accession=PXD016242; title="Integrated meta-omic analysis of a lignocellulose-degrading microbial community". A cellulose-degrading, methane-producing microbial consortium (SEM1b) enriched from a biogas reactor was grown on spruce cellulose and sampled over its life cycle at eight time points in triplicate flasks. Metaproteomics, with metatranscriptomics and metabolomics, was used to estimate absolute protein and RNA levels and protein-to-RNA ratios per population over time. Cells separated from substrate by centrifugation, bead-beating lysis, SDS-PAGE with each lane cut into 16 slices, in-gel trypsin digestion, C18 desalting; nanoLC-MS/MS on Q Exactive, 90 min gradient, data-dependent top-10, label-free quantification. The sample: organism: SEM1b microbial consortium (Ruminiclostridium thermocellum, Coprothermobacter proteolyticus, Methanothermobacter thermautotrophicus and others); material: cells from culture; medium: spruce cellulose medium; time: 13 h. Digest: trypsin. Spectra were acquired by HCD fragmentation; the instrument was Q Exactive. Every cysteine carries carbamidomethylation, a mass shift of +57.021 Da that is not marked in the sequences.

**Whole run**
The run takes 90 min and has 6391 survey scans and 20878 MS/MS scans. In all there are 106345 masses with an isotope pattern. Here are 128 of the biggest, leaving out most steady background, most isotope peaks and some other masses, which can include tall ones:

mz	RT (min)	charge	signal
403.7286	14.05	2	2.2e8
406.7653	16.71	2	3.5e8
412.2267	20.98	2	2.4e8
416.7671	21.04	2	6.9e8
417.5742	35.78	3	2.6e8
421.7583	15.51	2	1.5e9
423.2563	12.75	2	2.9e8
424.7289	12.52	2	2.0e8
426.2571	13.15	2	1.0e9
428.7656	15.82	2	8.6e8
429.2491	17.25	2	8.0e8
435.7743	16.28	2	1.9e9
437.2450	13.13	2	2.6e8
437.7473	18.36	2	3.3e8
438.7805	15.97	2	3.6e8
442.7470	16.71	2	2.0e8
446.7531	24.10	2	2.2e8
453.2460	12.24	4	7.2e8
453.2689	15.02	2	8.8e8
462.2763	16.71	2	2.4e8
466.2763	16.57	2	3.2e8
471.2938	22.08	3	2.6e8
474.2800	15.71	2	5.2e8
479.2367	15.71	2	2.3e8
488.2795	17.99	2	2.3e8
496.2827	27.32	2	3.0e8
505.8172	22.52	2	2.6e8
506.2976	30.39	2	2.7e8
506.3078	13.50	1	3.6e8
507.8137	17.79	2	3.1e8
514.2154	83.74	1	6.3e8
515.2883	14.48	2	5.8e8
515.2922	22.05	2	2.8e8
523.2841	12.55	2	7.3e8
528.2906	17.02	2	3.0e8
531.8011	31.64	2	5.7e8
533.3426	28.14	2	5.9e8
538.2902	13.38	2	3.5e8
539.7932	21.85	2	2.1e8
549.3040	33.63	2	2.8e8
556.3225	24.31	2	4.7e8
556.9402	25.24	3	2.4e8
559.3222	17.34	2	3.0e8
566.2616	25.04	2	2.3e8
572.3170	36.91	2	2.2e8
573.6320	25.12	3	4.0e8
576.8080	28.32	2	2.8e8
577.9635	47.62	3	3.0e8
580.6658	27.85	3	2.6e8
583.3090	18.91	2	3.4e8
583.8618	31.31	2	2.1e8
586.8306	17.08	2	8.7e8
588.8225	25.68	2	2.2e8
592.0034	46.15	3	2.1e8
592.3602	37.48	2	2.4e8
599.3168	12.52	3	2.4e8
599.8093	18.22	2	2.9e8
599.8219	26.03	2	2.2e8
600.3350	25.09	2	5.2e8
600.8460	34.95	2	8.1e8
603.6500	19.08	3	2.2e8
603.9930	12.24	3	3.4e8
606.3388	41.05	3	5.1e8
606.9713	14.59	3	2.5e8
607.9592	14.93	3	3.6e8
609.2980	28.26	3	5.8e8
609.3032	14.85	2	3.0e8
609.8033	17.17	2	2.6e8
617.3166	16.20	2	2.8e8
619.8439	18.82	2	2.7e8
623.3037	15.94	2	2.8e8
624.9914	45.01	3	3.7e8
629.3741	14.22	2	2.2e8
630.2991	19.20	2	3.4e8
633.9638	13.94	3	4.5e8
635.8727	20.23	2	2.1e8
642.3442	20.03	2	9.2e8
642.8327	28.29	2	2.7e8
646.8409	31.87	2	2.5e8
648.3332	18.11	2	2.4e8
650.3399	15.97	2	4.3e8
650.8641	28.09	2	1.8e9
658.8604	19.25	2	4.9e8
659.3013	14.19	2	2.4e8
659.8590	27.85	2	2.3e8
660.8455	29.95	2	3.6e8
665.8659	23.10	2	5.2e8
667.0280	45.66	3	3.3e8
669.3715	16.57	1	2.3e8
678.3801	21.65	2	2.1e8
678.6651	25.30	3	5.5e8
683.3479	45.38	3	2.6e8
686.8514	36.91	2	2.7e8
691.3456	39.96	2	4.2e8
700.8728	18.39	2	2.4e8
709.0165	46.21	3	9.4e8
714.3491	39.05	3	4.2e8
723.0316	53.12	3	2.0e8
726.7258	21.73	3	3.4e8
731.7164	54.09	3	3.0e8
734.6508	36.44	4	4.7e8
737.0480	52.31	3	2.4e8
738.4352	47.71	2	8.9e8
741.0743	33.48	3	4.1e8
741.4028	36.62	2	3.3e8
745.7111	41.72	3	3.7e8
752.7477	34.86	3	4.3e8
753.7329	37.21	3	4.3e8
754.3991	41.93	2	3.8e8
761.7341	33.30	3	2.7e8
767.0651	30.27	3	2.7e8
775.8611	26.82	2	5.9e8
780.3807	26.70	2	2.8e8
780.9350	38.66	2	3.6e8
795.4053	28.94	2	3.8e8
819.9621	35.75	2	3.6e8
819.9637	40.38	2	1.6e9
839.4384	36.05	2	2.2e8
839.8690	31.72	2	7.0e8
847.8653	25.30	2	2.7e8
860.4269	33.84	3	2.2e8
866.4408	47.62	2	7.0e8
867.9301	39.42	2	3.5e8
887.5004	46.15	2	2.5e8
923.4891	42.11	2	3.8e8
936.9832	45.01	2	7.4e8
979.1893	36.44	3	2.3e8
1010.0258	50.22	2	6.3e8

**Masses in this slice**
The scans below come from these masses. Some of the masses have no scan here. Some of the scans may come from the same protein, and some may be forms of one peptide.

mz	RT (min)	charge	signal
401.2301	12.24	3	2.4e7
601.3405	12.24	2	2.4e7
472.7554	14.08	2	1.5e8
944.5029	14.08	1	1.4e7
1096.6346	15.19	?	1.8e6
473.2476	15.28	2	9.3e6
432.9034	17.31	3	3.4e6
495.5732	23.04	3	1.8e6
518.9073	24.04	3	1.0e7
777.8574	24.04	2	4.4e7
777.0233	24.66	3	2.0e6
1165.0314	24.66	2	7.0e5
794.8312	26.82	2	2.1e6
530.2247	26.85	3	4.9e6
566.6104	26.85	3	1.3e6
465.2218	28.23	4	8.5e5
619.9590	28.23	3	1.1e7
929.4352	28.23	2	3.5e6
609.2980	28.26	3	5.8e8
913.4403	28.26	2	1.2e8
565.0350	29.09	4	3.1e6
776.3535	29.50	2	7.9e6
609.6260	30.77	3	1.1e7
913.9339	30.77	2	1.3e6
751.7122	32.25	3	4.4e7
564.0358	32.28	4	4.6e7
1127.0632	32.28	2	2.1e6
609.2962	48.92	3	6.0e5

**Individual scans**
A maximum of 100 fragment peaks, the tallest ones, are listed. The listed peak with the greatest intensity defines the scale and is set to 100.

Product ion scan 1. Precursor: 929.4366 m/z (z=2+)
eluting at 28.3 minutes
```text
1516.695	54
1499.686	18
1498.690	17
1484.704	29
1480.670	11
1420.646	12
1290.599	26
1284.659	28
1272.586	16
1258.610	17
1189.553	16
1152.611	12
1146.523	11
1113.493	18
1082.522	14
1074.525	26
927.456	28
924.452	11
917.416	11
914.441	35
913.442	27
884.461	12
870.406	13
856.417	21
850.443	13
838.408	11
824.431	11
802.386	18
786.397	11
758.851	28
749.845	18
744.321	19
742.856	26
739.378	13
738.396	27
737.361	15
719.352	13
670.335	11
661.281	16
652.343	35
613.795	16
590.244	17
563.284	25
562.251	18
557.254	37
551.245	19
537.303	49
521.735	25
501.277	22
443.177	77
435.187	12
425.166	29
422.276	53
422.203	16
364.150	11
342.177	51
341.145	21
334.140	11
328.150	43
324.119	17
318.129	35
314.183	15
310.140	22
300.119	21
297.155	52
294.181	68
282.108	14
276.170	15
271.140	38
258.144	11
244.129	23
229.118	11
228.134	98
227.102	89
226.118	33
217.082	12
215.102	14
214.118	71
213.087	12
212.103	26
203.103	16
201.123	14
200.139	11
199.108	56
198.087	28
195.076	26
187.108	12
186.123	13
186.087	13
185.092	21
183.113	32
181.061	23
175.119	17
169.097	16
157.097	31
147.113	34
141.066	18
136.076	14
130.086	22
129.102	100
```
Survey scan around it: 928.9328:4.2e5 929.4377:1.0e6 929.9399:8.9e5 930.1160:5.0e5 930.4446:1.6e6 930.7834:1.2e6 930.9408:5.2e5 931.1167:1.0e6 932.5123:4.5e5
Peptide call: AGVNPETDFATW(diox)DKFK
Posterior probability: 0.90
Peaks accounted for: 129.102: y1-H2O, 228.134: b3, 443.177: int. PETD, 294.181: y2, 1516.695: y12, 422.276: y3, 342.177: b4, 537.303: y4, 328.150: int. PET, 271.140: int. GVN, 147.113: y1, 758.851: y12²⁺, 927.456: y7, 1074.525: y8, 1290.599: y10, 310.140: int. PET-H2O, 130.086: y1-NH3, 341.145: int. NPE, 856.417: y6, 551.245: b6-NH3, 1499.686: y12-H2O M+1, 749.845: y12-H2O²⁺, 590.244: int. PETDF, 1498.690: y12-H2O, 1189.553: y9, 661.281: int. PETDFA, 422.203: b5-NH3, 1272.586: y10-H2O, 276.170: y2-H2O, 737.361: y5-H2O, 314.183: a4, 435.187: int. TDFA, 200.139: a3, 838.408: y6-H2O, 334.140: int. DFA, 364.150: int. TDF

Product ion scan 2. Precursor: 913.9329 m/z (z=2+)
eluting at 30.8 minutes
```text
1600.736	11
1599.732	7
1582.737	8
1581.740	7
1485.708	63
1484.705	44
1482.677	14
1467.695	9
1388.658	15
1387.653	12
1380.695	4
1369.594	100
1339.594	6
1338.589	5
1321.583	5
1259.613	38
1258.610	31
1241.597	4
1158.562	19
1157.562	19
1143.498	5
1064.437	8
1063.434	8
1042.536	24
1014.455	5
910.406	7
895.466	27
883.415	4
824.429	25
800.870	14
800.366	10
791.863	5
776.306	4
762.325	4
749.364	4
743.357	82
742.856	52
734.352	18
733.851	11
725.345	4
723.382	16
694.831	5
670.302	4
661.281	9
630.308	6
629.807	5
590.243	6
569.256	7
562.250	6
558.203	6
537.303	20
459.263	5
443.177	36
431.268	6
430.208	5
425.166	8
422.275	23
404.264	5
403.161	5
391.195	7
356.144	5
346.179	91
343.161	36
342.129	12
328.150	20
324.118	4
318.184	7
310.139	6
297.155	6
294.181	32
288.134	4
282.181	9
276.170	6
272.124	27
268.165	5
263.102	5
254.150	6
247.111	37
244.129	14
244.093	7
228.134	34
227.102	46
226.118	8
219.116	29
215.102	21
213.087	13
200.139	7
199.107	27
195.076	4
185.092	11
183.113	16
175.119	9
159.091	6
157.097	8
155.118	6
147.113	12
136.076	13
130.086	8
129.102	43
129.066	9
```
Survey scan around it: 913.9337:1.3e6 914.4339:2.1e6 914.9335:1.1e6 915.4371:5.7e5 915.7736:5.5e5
Against scan 1, the neutral mass is about 31.01 Da lighter. The peaks in common include scan 1's b3, y1, y2, y3 and y4.
Peptide call: AGVN(deam)PETDFATWDKFK
Posterior probability: 0.99
Peaks accounted for: 743.357: y12²⁺ M+1, 1485.708: y12 M+1, 742.856: y12²⁺, 1484.705: y12, 129.102: y1-H2O, 1259.613: y10 M+1, 443.177: int. N(deam)PET, 343.161: b4, 228.134: b3, 294.181: y2, 1258.610: y10, 895.466: y7, 272.124: int. GVN(deam), 824.429: y6, 1042.536: y8, 422.275: y3, 328.150: int. PET, 537.303: y4, 1158.562: y9 M+1, 1157.562: y9, 734.352: y12-H2O²⁺ M+1, 723.382: y5, 1388.658: y11 M+1, 800.870: y13²⁺ M+1, 147.113: y1, 1387.653: y11, 342.129: int. N(deam)PE, 1600.736: y13 M+1, 733.851: y12-H2O²⁺, 800.366: y13²⁺, 129.066: b2, 661.281: int. PETDFA, 130.086: y1-NH3, 569.256: b6, 200.139: a3, 391.195: int. DKF, 1599.732: y13, 159.091: immonium W, 276.170: y2-H2O, 310.139: int. PET-H2O, 590.243: int. PETDF, 630.308: y10²⁺ M+1, 403.161: int. TWD, 629.807: y10²⁺, 404.264: y3-H2O, 791.863: y13-NH3²⁺, 430.208: int. WDK, 670.302: b7, 324.118: int. N(deam)PE-H2O

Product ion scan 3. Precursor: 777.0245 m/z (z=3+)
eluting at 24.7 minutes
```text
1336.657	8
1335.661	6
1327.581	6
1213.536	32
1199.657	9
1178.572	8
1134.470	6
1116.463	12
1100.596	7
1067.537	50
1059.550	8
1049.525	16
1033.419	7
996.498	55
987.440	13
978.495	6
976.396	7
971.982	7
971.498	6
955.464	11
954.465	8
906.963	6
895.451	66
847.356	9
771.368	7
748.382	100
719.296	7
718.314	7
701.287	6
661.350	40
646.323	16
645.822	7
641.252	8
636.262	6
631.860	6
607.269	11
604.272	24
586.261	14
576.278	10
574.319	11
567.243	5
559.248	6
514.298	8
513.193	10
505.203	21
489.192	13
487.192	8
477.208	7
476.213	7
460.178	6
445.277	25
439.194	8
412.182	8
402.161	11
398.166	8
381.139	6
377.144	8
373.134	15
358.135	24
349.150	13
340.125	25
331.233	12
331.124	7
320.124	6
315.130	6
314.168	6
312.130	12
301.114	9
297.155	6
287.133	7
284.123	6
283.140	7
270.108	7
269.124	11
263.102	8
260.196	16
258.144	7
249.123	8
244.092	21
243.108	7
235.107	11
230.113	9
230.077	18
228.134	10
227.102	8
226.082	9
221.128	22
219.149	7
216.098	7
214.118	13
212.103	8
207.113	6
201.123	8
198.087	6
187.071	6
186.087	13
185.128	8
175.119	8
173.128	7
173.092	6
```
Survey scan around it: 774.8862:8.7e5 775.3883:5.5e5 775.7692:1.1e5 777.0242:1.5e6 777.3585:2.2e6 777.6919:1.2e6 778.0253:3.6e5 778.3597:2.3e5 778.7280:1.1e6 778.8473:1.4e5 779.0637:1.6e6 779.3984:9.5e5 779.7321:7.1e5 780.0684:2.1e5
Peptide call: GAGGDFVNEEGTQATFSSENALK
Posterior probability: 0.99
Peaks accounted for: 748.382: y7, 895.451: y8, 996.498: y9, 1067.537: y10, 661.350: y6, 445.277: y4, 340.125: b5-H2O, 604.272: b7, 358.135: b5, 221.128: int. TF-CO, 505.203: b6, 244.092: int. NE, 230.077: int. GGD, 1049.525: y10-H2O, 260.196: y2, 373.134: int. NEE, 586.261: b7-H2O, 214.118: int. VN, 186.087: b3, 1116.463: b12-H2O, 331.233: y3, 235.107: int. FS, 269.124: int. GTQ-H2O, 402.161: int. SENA, 574.319: y5, 576.278: a7, 847.356: b9, 226.082: int. NE-H2O, 230.113: int. TQ, 301.114: int. AGGD, 377.144: int. GGDF, 212.103: int. TQ-H2O, 1178.572: y11-NH3, 1336.657: y13-H2O M+1, 185.128: int. AL, 487.192: b6-H2O, 263.102: int. DF, 249.123: int. TF, 477.208: a6, 976.396: b10, 476.213: int. DFVN, 1033.419: b11, 216.098: int. NE-CO, 331.124: int. SEN, 243.108: b4, 718.314: b8, 287.133: int. GTQ, 315.130: int. ENA, 701.287: b8-NH3, 207.113: int. FS-CO, 187.071: int. EG, 1134.470: b12, 173.092: int. AT, 1335.661: y13-H2O, 320.124: int. GDF, 978.495: y9-H2O

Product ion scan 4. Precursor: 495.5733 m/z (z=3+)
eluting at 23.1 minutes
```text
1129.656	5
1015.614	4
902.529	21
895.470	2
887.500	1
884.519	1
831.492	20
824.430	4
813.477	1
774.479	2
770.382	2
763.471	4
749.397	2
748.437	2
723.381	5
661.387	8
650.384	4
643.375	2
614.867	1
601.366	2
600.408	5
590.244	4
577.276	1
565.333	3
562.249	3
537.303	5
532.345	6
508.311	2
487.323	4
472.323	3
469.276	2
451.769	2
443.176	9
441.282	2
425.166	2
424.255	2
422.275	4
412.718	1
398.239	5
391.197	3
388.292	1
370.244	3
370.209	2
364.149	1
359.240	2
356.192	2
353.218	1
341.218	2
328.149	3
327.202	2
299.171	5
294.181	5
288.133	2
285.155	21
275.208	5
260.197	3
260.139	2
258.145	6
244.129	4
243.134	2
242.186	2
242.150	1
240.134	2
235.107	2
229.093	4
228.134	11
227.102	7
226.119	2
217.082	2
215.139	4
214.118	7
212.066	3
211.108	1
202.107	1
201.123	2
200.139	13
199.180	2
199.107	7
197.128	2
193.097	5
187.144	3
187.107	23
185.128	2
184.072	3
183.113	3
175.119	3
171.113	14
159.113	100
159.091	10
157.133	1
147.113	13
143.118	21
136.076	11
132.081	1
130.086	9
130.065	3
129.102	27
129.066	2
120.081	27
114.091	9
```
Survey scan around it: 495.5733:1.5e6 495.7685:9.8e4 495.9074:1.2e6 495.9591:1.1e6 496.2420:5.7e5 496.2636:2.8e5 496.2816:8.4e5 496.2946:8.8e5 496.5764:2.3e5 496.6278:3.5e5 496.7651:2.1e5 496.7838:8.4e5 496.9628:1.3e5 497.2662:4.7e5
Against scan 2, the neutral mass is about 342.15 Da lighter. Recurring here: that scan's y1, y2, y3, y4, y5, y6 and y7. Moved by the same mass: that scan's b6 to 227.102 (b2 here), b7 to 328.149 (b3 here).
Peptide call: PETDFATWDKFK
Posterior probability: 0.99
Peaks accounted for: 120.081: immonium F, 129.102: y1-H2O, 147.113: y1, 159.091: immonium W, 443.176: b4, 130.086: y1-NH3, 227.102: b2, 199.107: a2, 294.181: y2, 537.303: y4, 723.381: y5, 824.430: y6, 422.275: y3, 590.244: b5, 328.149: b3, 562.249: a5, 895.470: y7, 425.166: b4-H2O, 412.718: y6²⁺

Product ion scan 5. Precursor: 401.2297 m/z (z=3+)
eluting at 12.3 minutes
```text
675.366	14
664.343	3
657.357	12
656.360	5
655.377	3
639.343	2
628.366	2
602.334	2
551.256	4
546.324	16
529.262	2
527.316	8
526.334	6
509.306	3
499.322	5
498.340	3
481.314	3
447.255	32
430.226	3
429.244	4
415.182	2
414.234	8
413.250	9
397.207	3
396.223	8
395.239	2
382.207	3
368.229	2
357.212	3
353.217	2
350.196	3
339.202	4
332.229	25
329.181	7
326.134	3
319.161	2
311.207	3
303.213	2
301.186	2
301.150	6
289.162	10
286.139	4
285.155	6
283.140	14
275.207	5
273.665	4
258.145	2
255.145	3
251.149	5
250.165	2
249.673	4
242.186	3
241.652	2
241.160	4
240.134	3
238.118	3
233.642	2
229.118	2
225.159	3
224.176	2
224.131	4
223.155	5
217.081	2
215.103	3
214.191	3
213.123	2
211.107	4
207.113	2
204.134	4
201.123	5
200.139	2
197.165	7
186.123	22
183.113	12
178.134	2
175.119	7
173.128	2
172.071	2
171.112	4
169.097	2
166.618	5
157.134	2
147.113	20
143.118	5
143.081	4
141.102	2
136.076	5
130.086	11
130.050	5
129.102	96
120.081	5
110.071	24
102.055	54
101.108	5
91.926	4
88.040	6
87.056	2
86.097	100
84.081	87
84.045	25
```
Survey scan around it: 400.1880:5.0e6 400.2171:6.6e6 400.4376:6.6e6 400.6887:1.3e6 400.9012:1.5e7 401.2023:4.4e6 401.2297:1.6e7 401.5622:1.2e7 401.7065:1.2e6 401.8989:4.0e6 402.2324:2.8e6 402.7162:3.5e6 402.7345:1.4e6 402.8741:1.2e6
Peptide call: KLN(deam)GIEVDGKK
Posterior probability: 0.98
Peaks accounted for: 86.097: immonium L/I, 129.102: y1-H2O, 84.081: immonium K-NH3, 102.055: immonium E, 447.255: y4, 332.229: y3, 84.045: immonium E-H2O, 147.113: y1, 546.324: y5, 675.366: y6, 657.357: y6-H2O, 130.086: y1-NH3, 414.234: b4, 396.223: b4-H2O, 527.316: b5, 329.181: y6-H2O²⁺, 88.040: immonium D, 301.150: int. DGK, 101.108: a1, 656.360: b6, 166.618: y3²⁺, 499.322: a5, 275.207: y2, 273.665: y5²⁺, 339.202: b3-H2O, 224.131: y4²⁺, 429.244: y4-H2O, 286.139: int. LN(deam)G, 242.186: b2, 509.306: b5-H2O, 357.212: b3, 397.207: b4-NH3, 430.226: y4-NH3, 225.159: b2-NH3, 214.191: a2, 628.366: a6, 224.176: b2-H2O, 415.182: int. N(deam)GIE

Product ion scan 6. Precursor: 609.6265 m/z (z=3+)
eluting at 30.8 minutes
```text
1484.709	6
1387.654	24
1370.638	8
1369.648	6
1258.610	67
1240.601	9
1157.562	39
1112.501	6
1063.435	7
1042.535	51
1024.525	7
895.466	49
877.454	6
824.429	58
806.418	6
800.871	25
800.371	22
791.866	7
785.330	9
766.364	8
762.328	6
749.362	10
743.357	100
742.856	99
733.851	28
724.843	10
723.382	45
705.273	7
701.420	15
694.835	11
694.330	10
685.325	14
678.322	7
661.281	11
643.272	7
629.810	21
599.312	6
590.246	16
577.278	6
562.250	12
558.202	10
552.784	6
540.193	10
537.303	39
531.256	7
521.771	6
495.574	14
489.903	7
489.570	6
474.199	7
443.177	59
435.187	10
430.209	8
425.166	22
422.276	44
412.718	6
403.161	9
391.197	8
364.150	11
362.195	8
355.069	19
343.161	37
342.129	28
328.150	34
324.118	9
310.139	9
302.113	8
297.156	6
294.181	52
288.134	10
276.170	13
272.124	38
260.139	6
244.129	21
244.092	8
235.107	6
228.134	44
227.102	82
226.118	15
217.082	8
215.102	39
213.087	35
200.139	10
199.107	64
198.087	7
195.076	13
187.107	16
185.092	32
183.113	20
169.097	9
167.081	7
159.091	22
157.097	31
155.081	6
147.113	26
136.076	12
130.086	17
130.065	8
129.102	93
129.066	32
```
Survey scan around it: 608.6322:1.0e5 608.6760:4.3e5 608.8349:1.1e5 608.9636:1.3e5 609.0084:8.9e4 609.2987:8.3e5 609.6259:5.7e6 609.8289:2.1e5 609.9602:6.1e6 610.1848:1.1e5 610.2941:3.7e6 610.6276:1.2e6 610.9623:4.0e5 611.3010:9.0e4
The same neutral mass as scan 2, at another charge and at about the same time. The peaks in common include that scan's y8, y9, y10, y10²⁺, y11, y12, y12²⁺ and y13²⁺.
Peptide call: AGVN(deam)PETDFATWDKFK
Posterior probability: 0.99
Peaks accounted for: 743.357: y12²⁺ M+1, 742.856: y12²⁺, 129.102: y1-H2O, 227.102: int. PE, 1258.610: y10, 199.107: int. PE-CO, 443.177: int. N(deam)PET, 824.429: y6, 294.181: y2, 1042.535: y8, 895.466: y7, 723.382: y5, 228.134: b3, 422.276: y3, 1157.562: y9, 537.303: y4, 215.102: int. VN(deam), 272.124: int. GVN(deam), 343.161: b4, 213.087: int. N(deam)P, 328.150: int. PET, 129.066: b2, 185.092: int. N(deam)P-CO, 157.097: int. GV, 342.129: int. N(deam)PE, 733.851: y12-H2O²⁺, 147.113: y1, 800.871: y13²⁺ M+1, 1387.654: y11, 159.091: immonium W, 800.371: y13²⁺, 629.810: y10²⁺, 244.129: int. DK, 130.086: y1-NH3, 590.246: int. PETDF, 187.107: int. VN(deam)-CO, 685.325: y11-H2O²⁺, 276.170: y2-H2O, 694.835: y11²⁺ M+1, 364.150: int. TDF, 661.281: int. PETDFA, 200.139: a3, 288.134: int. TW, 435.187: int. TDFA, 694.330: y11²⁺, 324.118: int. N(deam)PE-H2O, 1240.601: y10-H2O, 310.139: int. PET-H2O, 785.330: b8, 403.161: int. TWD, 430.209: int. WDK, 302.113: int. WD, 362.195: y5²⁺, 391.197: int. DKF, 217.082: int. TD, 1024.525: y8-H2O, 474.199: int. ATWD, 531.256: int. TWDK, 521.771: y8²⁺, 1369.648: y11-H2O, 412.718: y6²⁺, 806.418: y6-H2O, 1484.709: y12, 877.454: y7-H2O, 577.278: int. WDKF, 260.139: int. TW-CO

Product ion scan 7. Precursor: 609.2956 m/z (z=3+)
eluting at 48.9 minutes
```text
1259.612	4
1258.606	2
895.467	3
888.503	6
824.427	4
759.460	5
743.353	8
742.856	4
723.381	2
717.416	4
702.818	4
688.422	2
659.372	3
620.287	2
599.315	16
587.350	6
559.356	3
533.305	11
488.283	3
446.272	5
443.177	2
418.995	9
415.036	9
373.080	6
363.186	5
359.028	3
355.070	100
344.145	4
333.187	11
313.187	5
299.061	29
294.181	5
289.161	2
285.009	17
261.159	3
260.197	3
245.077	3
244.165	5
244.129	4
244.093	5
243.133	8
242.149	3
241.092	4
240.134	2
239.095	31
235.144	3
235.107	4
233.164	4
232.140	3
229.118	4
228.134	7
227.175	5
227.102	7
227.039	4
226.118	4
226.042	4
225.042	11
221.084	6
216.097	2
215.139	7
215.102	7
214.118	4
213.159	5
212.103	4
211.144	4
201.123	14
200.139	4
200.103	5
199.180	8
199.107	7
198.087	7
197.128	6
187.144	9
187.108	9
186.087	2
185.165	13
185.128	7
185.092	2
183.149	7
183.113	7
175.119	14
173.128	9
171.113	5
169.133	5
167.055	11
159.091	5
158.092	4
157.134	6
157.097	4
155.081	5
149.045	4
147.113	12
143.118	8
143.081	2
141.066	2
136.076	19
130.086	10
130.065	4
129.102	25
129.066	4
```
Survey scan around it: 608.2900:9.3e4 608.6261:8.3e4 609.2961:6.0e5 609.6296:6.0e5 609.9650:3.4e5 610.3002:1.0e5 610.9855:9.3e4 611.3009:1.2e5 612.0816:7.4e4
Against scan 2, the neutral mass is about 0.99 Da lighter. The peaks in common include scan 2's b3, y1, y2, y5, y6, y7, y10 and y12²⁺.
Peptide call: AGVNPETDFATWDKFK
Posterior probability: 0.90
Peaks accounted for: 129.102: y1-H2O, 147.113: y1, 130.086: y1-NH3, 228.134: b3, 159.091: immonium W, 294.181: y2, 129.066: b2, 824.427: y6, 200.139: a3, 742.856: y12²⁺, 895.467: y7, 723.381: y5, 1258.606: y10

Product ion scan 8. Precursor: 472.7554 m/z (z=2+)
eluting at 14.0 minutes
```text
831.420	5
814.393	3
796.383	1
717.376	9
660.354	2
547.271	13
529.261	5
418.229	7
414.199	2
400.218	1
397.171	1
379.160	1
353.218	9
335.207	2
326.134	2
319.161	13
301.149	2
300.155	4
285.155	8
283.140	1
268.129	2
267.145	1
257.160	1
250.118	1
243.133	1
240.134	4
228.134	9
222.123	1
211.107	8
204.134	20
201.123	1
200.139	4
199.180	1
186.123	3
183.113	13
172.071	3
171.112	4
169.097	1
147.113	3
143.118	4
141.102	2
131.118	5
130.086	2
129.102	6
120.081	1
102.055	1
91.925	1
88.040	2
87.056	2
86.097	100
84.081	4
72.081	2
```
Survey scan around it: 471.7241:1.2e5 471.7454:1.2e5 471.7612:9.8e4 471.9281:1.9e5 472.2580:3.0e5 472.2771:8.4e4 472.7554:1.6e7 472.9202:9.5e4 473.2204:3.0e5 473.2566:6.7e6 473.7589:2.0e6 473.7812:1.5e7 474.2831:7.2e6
Peptide call: LNGIEVDGK
Posterior probability: 0.99
Peaks accounted for: 86.097: immonium L/I, 204.134: y2, 319.161: y3, 547.271: y5, 717.376: y7, 228.134: b2, 211.107: b2-NH3, 285.155: b3, 418.229: y4, 129.102: y1-H2O, 831.420: y8, 529.261: y5-H2O, 300.155: int. GIE, 200.139: a2, 171.112: int. GI, 84.081: immonium K-NH3, 143.118: int. GI-CO, 147.113: y1, 172.071: int. NG, 814.393: y8-NH3, 186.123: y2-H2O, 72.081: immonium V, 268.129: b3-NH3, 130.086: y1-NH3, 660.354: y6, 301.149: y3-H2O, 88.040: immonium D, 87.056: immonium N, 414.199: int. NGIE, 267.145: b3-H2O, 102.055: immonium E, 400.218: y4-H2O, 257.160: a3, 243.133: int. IE

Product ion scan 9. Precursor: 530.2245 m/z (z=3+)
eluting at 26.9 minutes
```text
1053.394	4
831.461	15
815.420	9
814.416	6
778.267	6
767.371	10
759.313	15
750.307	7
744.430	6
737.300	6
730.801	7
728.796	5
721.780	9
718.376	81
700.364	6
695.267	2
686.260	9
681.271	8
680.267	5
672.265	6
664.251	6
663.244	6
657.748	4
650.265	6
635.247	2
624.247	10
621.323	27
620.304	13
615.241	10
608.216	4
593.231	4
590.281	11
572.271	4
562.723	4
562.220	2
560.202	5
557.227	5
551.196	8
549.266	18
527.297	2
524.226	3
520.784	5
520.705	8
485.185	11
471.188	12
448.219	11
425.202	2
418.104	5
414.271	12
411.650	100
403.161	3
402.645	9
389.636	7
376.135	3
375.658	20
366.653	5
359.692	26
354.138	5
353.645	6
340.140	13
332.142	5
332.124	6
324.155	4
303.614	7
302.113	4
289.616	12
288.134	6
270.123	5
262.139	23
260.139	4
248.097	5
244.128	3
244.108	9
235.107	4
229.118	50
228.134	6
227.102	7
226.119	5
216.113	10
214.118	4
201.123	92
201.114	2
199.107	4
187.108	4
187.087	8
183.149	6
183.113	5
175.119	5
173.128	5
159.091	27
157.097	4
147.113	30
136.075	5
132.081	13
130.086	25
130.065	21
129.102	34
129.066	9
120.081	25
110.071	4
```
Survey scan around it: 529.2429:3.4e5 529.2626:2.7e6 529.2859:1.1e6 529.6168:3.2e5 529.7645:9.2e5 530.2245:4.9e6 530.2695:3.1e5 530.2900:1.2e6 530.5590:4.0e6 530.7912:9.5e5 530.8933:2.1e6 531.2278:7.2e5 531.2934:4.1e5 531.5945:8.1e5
Against scan 7, the neutral mass is about 237.21 Da lighter. Recurring here: scan 7's b2, b3 and y1. Shifted by that mass, divided by the ion's charge: that scan's y12²⁺ to 624.247 (y10²⁺ here).
Peptide call: AGVNPETDFATWDK and a calcium ion in place of two protons (+37.947 Da), position not fixed by the fragments
Posterior probability: 0.90
Peaks accounted for: 129.102: y1-H2O, 147.113: y1, 159.091: immonium W, 130.086: y1-NH3, 120.081: immonium F, 262.139: y2, 549.266: y4, 759.313: y13²⁺, 620.304: y5, 448.219: y3, 767.371: y6, 624.247: y10²⁺, 615.241: y10-H2O²⁺, 129.066: b2, 681.271: y11²⁺, 730.801: y12²⁺, 750.307: y13-H2O²⁺, 672.265: y11-H2O²⁺, 228.134: b3, 403.161: int. TWD, 244.128: y2-H2O, 524.226: precursor-H2O³⁺

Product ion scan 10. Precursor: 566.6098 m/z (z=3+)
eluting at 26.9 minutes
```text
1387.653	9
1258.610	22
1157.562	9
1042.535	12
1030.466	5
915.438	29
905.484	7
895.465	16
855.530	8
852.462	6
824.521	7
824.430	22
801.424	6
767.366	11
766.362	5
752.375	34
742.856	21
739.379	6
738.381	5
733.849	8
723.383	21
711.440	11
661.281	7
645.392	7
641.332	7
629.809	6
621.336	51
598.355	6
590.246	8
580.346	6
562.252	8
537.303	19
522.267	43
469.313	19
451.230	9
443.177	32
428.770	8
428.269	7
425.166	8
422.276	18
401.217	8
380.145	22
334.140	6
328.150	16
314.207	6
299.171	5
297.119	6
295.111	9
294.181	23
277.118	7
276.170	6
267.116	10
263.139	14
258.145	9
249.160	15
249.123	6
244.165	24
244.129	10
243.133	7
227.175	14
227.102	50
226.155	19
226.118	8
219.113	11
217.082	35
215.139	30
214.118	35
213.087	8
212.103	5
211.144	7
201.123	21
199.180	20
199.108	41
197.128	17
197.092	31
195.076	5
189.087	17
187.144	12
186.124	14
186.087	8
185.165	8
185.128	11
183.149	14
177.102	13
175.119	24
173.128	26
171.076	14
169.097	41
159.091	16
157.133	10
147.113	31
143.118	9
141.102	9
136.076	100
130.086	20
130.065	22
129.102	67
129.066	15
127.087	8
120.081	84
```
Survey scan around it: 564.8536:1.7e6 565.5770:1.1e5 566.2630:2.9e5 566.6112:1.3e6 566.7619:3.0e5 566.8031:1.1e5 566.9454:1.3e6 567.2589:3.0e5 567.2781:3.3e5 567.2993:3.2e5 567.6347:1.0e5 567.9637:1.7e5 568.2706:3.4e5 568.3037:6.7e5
Compared with scan 7, this peptide measures about 128.06 Da lighter. Recurring here: that scan's y1, y2, y5, y6, y7, y10 and y12²⁺.
Peptide call: VNPETDFATWDKFK
Posterior probability: 0.99
Peaks accounted for: 120.081: immonium F, 129.102: y1-H2O, 214.118: b2, 443.177: int. PETD, 147.113: y1, 197.092: b2-NH3, 294.181: y2, 1258.610: y10, 824.430: y6, 742.856: y12²⁺, 723.383: y5, 130.086: y1-NH3, 537.303: y4, 422.276: y3, 159.091: immonium W, 895.465: y7, 328.150: int. PET, 186.124: a2, 1042.535: y8, 1157.562: y9, 1387.653: y11, 590.246: int. PETDF, 733.849: y12-H2O²⁺, 661.281: int. PETDFA, 276.170: y2-H2O, 334.140: int. DFA, 629.809: y10²⁺

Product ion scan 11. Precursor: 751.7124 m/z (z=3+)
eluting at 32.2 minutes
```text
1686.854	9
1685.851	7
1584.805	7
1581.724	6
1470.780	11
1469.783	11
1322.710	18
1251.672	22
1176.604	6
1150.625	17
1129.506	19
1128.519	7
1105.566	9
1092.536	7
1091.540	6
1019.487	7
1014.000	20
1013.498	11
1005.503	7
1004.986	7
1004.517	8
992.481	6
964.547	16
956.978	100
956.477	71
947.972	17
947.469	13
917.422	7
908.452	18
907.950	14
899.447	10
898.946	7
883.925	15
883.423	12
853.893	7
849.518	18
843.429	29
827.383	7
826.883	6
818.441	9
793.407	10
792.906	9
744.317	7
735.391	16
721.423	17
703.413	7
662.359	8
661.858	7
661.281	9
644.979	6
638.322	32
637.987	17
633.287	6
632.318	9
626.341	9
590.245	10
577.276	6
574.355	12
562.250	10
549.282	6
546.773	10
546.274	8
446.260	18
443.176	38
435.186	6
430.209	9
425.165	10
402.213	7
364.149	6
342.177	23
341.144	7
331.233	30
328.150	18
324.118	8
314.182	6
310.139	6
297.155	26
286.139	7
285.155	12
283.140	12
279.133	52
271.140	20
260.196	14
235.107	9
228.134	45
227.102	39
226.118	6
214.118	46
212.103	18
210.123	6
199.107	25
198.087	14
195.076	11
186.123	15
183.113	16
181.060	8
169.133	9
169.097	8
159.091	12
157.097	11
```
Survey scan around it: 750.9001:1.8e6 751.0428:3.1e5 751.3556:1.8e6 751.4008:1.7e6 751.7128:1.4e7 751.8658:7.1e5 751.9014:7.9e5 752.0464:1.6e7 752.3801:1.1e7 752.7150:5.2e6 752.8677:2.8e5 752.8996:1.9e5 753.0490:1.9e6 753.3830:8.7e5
Against scan 7, the neutral mass is about 427.25 Da heavier. The peaks in common include that scan's b3. Moved by the same mass: scan 7's y1 to 574.355 (y5 here), y2 to 721.423 (y6 here), y5 to 1150.625 (y9 here), y6 to 1251.672 (y10 here), y7 to 1322.710 (y11 here).
Peptide call: AGVNPETDFATWDKFKDALK
Posterior probability: 0.99
Peaks accounted for: 956.978: y16²⁺ M+1, 956.477: y16²⁺, 228.134: b3, 443.176: int. PETD, 331.233: y3, 843.429: y14²⁺, 342.177: b4, 1251.672: y10, 1014.000: y17²⁺ M+1, 271.140: int. GVN, 328.150: int. PET, 1322.710: y11, 908.452: y15²⁺ M+1, 849.518: y7, 446.260: y4, 947.972: y16-NH3²⁺, 721.423: y6, 1150.625: y9, 735.391: y12²⁺, 964.547: y8, 907.950: y15²⁺, 260.196: y2, 947.469: y16-H2O²⁺, 574.355: y5, 159.091: immonium W, 1013.498: y17²⁺, 1470.780: y12 M+1, 1469.783: y12, 590.245: int. PETDF, 793.407: y13²⁺ M+1, 899.447: y15-H2O²⁺ M+1, 661.281: int. PETDFA, 430.209: int. WDK, 792.906: y13²⁺, 626.341: y10²⁺, 1686.854: y14 M+1, 662.359: y11²⁺ M+1, 661.858: y11²⁺, 703.413: y6-H2O, 1004.986: y17-NH3²⁺, 1584.805: y13, 1685.851: y14, 898.946: y15-H2O²⁺, 341.144: int. NPE, 314.182: a4, 310.139: int. PET-H2O, 210.123: b3-H2O, 435.186: int. TDFA, 577.276: int. WDKF, 364.149: int. TDF, 1091.540: y19²⁺

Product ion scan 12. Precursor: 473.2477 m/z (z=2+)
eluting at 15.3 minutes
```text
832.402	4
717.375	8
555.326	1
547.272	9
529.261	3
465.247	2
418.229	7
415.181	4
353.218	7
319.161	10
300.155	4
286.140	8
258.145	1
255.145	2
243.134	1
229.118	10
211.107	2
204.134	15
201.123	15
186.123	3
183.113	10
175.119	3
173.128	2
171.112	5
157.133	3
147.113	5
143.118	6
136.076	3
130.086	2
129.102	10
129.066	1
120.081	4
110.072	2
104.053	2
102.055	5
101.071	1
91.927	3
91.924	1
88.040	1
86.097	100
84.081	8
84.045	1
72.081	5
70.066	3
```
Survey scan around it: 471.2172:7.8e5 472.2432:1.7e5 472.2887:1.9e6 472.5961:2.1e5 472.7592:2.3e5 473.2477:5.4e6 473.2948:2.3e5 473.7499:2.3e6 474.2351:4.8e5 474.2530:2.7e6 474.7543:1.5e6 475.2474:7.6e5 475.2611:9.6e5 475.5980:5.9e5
Relative to scan 8, this peptide measures about 0.98 Da heavier. The peaks in common include scan 8's y1, y2, y3, y4, y5 and y7. Shifted by that mass: scan 8's b2 to 229.118, b3 to 286.140, y8 to 832.402.
Peptide call: LN(deam)GIEVDGK
Posterior probability: 0.99
Peaks accounted for: 86.097: immonium L/I, 204.134: y2, 201.123: a2, 229.118: b2, 129.102: y1-H2O, 319.161: y3, 547.272: y5, 286.140: b3, 717.375: y7, 84.081: immonium K-NH3, 418.229: y4, 143.118: int. GI-CO, 72.081: immonium V, 171.112: int. GI, 147.113: y1, 102.055: immonium E, 300.155: int. GIE, 832.402: y8, 415.181: int. N(deam)GIE, 186.123: y2-H2O, 529.261: y5-H2O, 130.086: y1-NH3, 211.107: b2-H2O, 88.040: immonium D, 84.045: immonium E-H2O, 243.134: int. IE, 258.145: a3

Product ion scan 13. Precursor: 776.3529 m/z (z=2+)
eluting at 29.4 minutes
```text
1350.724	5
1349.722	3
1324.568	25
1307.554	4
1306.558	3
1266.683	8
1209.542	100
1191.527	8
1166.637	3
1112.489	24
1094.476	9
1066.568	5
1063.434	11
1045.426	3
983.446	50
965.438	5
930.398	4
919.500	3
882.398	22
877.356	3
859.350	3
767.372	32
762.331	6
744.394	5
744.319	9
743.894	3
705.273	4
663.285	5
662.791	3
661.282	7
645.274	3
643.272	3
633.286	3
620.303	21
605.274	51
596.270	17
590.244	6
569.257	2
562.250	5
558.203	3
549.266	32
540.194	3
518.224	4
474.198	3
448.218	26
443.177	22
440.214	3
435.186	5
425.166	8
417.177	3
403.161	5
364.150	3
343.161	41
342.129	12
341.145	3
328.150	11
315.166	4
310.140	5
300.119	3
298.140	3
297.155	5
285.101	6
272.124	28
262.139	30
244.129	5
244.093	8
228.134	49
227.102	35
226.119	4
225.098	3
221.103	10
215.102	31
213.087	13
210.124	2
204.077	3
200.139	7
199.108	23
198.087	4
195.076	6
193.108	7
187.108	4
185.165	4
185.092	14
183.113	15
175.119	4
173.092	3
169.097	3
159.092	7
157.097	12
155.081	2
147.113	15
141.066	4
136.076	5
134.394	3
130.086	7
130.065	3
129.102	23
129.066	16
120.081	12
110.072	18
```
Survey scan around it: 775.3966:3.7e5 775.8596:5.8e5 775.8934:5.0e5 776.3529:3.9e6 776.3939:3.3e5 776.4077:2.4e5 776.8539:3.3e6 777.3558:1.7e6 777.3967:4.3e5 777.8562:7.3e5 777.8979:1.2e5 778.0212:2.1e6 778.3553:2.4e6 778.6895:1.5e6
Compared with scan 2, this peptide measures about 275.16 Da lighter. The peaks in common include scan 2's b2, b3, b4, b6 and y1. Moved by the same mass: that scan's y4 to 262.139 (y2 here), y5 to 448.218 (y3 here), y6 to 549.266 (y4 here), y7 to 620.303 (y5 here), y8 to 767.372 (y6 here).
Peptide call: AGVN(deam)PETDFATWDK
Posterior probability: 0.99
Peaks accounted for: 1209.542: y10, 605.274: y10²⁺, 983.446: y8, 228.134: b3, 343.161: b4, 227.102: int. PE, 767.372: y6, 549.266: y4, 215.102: int. VN(deam), 262.139: y2, 272.124: int. GVN(deam), 448.218: y3, 1324.568: y11, 1112.489: y9, 199.108: int. PE-CO, 129.102: y1-H2O, 443.177: int. N(deam)PET, 882.398: y7, 620.303: y5, 596.270: y10-H2O²⁺, 129.066: b2, 147.113: y1, 185.092: int. N(deam)P-CO, 213.087: int. N(deam)P, 120.081: immonium F, 157.097: int. GV, 342.129: int. N(deam)PE, 328.150: int. PET, 1094.476: y9-H2O, 1191.527: y10-H2O, 661.282: int. PETDFA, 159.092: immonium W, 130.086: y1-NH3, 200.139: a3, 590.244: int. PETDF, 310.140: int. PET-H2O, 435.186: int. TDFA, 244.129: y2-H2O, 965.438: y8-H2O, 403.161: int. TWD, 315.166: a4, 187.108: int. VN(deam)-CO, 1307.554: y11-H2O M+1, 662.791: y11²⁺, 1306.558: y11-H2O, 364.150: int. TDF, 474.198: int. ATWD, 173.092: int. AT, 440.214: b5, 569.257: b6, 210.124: b3-H2O, 155.081: int. AT-H2O

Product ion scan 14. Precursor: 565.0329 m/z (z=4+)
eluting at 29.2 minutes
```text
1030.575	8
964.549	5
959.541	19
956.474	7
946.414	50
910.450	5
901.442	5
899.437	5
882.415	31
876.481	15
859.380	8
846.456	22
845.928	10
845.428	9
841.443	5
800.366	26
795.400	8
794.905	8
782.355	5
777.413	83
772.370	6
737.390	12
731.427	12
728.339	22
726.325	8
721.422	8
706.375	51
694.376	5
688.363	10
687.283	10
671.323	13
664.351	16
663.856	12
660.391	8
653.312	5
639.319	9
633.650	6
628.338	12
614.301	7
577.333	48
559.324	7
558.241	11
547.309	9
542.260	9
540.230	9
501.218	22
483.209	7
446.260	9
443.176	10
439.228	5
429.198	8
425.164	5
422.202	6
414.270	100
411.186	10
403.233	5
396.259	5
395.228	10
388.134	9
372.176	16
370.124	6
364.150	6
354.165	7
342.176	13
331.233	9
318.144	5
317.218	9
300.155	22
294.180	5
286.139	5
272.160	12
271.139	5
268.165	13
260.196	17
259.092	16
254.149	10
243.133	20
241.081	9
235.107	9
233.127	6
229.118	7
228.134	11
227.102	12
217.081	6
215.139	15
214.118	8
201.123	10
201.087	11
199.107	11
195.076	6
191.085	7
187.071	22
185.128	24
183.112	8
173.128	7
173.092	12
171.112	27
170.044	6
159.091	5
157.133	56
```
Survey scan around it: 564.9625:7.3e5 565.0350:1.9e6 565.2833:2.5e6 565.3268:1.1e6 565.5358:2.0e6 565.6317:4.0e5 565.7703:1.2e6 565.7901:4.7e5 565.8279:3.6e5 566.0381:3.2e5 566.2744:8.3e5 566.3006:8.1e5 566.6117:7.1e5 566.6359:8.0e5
Peptide call: AGVNPETDFATW(kyn)DKFKDALK
Posterior probability: 0.40
Other contenders: something else - 0.60
Peaks accounted for: 260.196: y2, 342.176: b4, 663.856: y11²⁺, 737.390: y12²⁺, 628.338: y10²⁺, 228.134: b3, 845.928: y14²⁺ M+1, 446.260: y4, 639.319: y16³⁺, 845.428: y14²⁺, 331.233: y3, 721.422: y6, 795.400: y13²⁺ M+1, 794.905: y13²⁺, 422.202: b5-NH3, 901.442: y15-NH3²⁺, 964.549: y8, 439.228: b5, 159.091: immonium W

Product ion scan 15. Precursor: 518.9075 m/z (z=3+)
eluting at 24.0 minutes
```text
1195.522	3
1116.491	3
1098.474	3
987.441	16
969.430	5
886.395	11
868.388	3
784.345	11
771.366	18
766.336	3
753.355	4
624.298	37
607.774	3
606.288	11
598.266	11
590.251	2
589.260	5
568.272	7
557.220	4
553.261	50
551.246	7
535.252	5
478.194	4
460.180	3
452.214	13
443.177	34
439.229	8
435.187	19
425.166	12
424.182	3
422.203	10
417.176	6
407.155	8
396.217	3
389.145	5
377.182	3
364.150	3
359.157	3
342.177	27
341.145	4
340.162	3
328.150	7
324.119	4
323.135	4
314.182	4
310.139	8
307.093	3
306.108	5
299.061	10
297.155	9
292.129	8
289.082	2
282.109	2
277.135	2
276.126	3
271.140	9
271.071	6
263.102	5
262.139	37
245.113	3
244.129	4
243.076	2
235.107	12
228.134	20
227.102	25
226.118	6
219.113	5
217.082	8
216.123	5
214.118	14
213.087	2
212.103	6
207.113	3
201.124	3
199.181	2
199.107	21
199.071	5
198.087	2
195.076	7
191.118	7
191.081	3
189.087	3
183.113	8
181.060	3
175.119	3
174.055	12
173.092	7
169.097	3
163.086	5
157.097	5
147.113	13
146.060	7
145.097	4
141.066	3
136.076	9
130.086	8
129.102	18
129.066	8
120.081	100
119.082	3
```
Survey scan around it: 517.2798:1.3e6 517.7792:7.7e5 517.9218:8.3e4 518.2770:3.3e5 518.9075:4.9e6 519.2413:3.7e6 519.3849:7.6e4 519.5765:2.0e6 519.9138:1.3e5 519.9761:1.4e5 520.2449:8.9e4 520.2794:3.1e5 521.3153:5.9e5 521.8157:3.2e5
Against scan 13, this peptide measures about 3.01 Da heavier. Recurring here: that scan's b2, b3, y1 and y2.
Peptide call: AGVNPETDFATW(kyn)DK
Posterior probability: 0.90
Peaks accounted for: 120.081: immonium F, 553.261: y4, 624.298: y5, 262.139: y2, 443.177: int. PETD, 342.177: b4, 227.102: int. PE, 199.107: int. PE-CO, 228.134: b3, 435.187: y3-NH3, 771.366: y6, 129.102: y1-H2O, 987.441: y8, 214.118: int. VN, 147.113: y1, 452.214: y3, 235.107: int. DF-CO, 784.345: b8, 886.395: y7, 598.266: y10-H2O²⁺, 606.288: y5-H2O, 422.203: b5-NH3, 271.140: int. GVN, 217.082: int. TD, 407.155: int. TW(kyn)D, 310.139: int. PET-H2O, 439.229: b5, 130.086: y1-NH3, 292.129: int. TW(kyn), 129.066: b2, 191.118: int. FA-CO, 568.272: b6, 328.150: int. PET, 551.246: b6-NH3, 173.092: int. AT, 212.103: int. NP, 263.102: int. DF, 389.145: int. TW(kyn)D-H2O, 157.097: int. GV, 969.430: y8-H2O, 219.113: int. FA, 199.071: int. TD-H2O, 535.252: y4-H2O, 306.108: int. W(kyn)D, 314.182: a4, 244.129: y2-H2O, 323.135: int. NPE-H2O, 341.145: int. NPE, 753.355: y6-H2O, 478.194: int. ATW(kyn)D, 145.097: int. AT-CO, 245.113: y2-NH3, 766.336: b8-H2O, 364.150: int. TDF, 1195.522: y10-H2O, 377.182: y6-H2O²⁺, 868.388: y7-H2O, 1116.491: y9, 189.087: int. TD-CO, 1098.474: y9-H2O, 277.135: y4²⁺

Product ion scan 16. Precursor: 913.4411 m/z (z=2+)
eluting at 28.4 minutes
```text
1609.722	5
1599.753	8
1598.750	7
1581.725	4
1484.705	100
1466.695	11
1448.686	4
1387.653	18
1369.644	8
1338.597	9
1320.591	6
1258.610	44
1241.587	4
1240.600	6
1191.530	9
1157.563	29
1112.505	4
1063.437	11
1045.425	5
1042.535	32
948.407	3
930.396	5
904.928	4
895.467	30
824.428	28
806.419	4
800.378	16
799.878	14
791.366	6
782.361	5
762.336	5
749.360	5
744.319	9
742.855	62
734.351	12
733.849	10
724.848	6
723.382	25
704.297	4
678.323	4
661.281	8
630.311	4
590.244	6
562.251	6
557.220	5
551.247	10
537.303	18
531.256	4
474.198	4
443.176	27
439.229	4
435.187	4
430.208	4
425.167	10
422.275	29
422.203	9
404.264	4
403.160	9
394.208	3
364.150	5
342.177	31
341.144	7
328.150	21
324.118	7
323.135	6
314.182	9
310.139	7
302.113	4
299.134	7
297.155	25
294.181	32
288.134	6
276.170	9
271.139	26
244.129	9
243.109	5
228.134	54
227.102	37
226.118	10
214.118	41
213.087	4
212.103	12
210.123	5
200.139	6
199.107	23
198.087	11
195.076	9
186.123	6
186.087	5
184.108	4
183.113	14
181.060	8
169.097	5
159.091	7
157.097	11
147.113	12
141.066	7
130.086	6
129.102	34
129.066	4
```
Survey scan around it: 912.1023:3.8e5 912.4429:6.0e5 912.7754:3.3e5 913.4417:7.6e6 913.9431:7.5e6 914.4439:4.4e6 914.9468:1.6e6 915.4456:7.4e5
Same neutral mass as scan 7, at another charge, but 20 min earlier. Shared peaks include that scan's b3, y1, y2, y5, y6, y7, y10 and y12²⁺.
Peptide call: AGVNPETDFATWDKFK
Posterior probability: 0.99
Peaks accounted for: 1484.705: y12, 742.855: y12²⁺, 228.134: b3, 1258.610: y10, 214.118: int. VN, 227.102: int. PE, 129.102: y1-H2O, 1042.535: y8, 294.181: y2, 342.177: b4, 895.467: y7, 422.275: y3, 1157.563: y9, 824.428: y6, 443.176: int. PETD, 271.139: int. GVN, 723.382: y5, 199.107: int. PE-CO, 328.150: int. PET, 537.303: y4, 1387.653: y11, 800.378: y13²⁺ M+1, 799.878: y13²⁺, 212.103: int. NP, 734.351: y12-H2O²⁺ M+1, 147.113: y1, 157.097: int. GV, 1466.695: y12-H2O, 551.247: b6-NH3, 733.849: y12-H2O²⁺, 422.203: b5-NH3, 276.170: y2-H2O, 403.160: int. TWD, 314.182: a4, 244.129: int. DK, 661.281: int. PETDFA, 1599.753: y13 M+1, 1369.644: y11-H2O, 310.139: int. PET-H2O, 159.091: immonium W, 1598.750: y13, 341.144: int. NPE, 1240.600: y10-H2O, 186.123: int. VN-CO, 791.366: y13-NH3²⁺, 200.139: a3, 323.135: int. NPE-H2O, 130.086: y1-NH3, 590.244: int. PETDF, 288.134: int. TW, 210.123: b3-H2O, 364.150: int. TDF, 430.208: int. WDK, 1241.587: y10-NH3, 435.187: int. TDFA, 302.113: int. WD, 904.928: precursor-NH3²⁺, 531.256: int. TWDK, 184.108: int. NP-CO, 404.264: y3-H2O, 474.198: int. ATWD, 129.066: b2, 806.419: y6-H2O, 1581.725: y13-NH3, 439.229: b5

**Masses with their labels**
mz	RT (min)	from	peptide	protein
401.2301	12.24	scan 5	KLN(deam)GIEVDGKK	Extracellular solute-binding protein family 1 (A3DE73)
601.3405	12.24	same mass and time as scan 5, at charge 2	KLN(deam)GIEVDGKK	Extracellular solute-binding protein family 1 (A3DE73)
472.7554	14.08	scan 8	LNGIEVDGK	Extracellular solute-binding protein family 1 (A3DE73)
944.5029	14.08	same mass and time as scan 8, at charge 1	LNGIEVDGK	Extracellular solute-binding protein family 1 (A3DE73)
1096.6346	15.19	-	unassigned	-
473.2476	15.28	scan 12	LN(deam)GIEVDGK	Extracellular solute-binding protein family 1 (A3DE73)
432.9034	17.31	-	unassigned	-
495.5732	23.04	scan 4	PETDFATWDKFK	Extracellular solute-binding protein family 1 (A3DE73)
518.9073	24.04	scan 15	AGVNPETDFATW(kyn)DK	Extracellular solute-binding protein family 1 (A3DE73)
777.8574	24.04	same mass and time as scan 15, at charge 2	AGVNPETDFATW(kyn)DK	Extracellular solute-binding protein family 1 (A3DE73)
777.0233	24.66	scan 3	GAGGDFVNEEGTQATFSSENALK	Extracellular solute-binding protein family 1 (A3DE73)
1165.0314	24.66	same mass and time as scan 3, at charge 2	GAGGDFVNEEGTQATFSSENALK	Extracellular solute-binding protein family 1 (A3DE73)
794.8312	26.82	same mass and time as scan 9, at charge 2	AGVNPETDFATWDK and a calcium ion in place of two protons (+37.947 Da), position not fixed by the fragments	Extracellular solute-binding protein family 1 (A3DE73)
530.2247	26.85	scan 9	AGVNPETDFATWDK with a calcium ion in place of two protons (+37.947 Da) (unlocalised)	Extracellular solute-binding protein family 1 (A3DE73)
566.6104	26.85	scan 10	VNPETDFATWDKFK	Extracellular solute-binding protein family 1 (A3DE73)
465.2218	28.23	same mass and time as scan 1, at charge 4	AGVNPETDFATW(diox)DKFK	Extracellular solute-binding protein family 1 (A3DE73)
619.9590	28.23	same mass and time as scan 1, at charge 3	AGVNPETDFATW(diox)DKFK	Extracellular solute-binding protein family 1 (A3DE73)
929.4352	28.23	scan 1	AGVNPETDFATW(diox)DKFK	Extracellular solute-binding protein family 1 (A3DE73)
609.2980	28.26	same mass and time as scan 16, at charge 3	AGVNPETDFATWDKFK	Extracellular solute-binding protein family 1 (A3DE73)
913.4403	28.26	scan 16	AGVNPETDFATWDKFK	Extracellular solute-binding protein family 1 (A3DE73)
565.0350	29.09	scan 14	AGVNPETDFATW(kyn)DKFKDALK (only a guess)	Extracellular solute-binding protein family 1 (A3DE73), if the peptide is right
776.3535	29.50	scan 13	AGVN(deam)PETDFATWDK	Extracellular solute-binding protein family 1 (A3DE73)
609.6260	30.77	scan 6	AGVN(deam)PETDFATWDKFK	Extracellular solute-binding protein family 1 (A3DE73)
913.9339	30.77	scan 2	AGVN(deam)PETDFATWDKFK	Extracellular solute-binding protein family 1 (A3DE73)
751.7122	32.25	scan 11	AGVNPETDFATWDKFKDALK	Extracellular solute-binding protein family 1 (A3DE73)
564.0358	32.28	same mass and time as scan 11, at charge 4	AGVNPETDFATWDKFKDALK	Extracellular solute-binding protein family 1 (A3DE73)
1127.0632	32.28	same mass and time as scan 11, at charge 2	AGVNPETDFATWDKFKDALK	Extracellular solute-binding protein family 1 (A3DE73)
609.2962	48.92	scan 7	AGVNPETDFATWDKFK	Extracellular solute-binding protein family 1 (A3DE73)

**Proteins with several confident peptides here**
- Scans 1, 2, 3, 4, 5, 6, 7, 8, 9, 10, 11, 12, 13, 15 and 16: 8 peptides of Extracellular solute-binding protein family 1 (Cthe_1020, A3DE73, Acetivibrio thermocellus). These scans cover residues 177-207 and 231-253 of its 459 residues. Scan 14 may belong here too.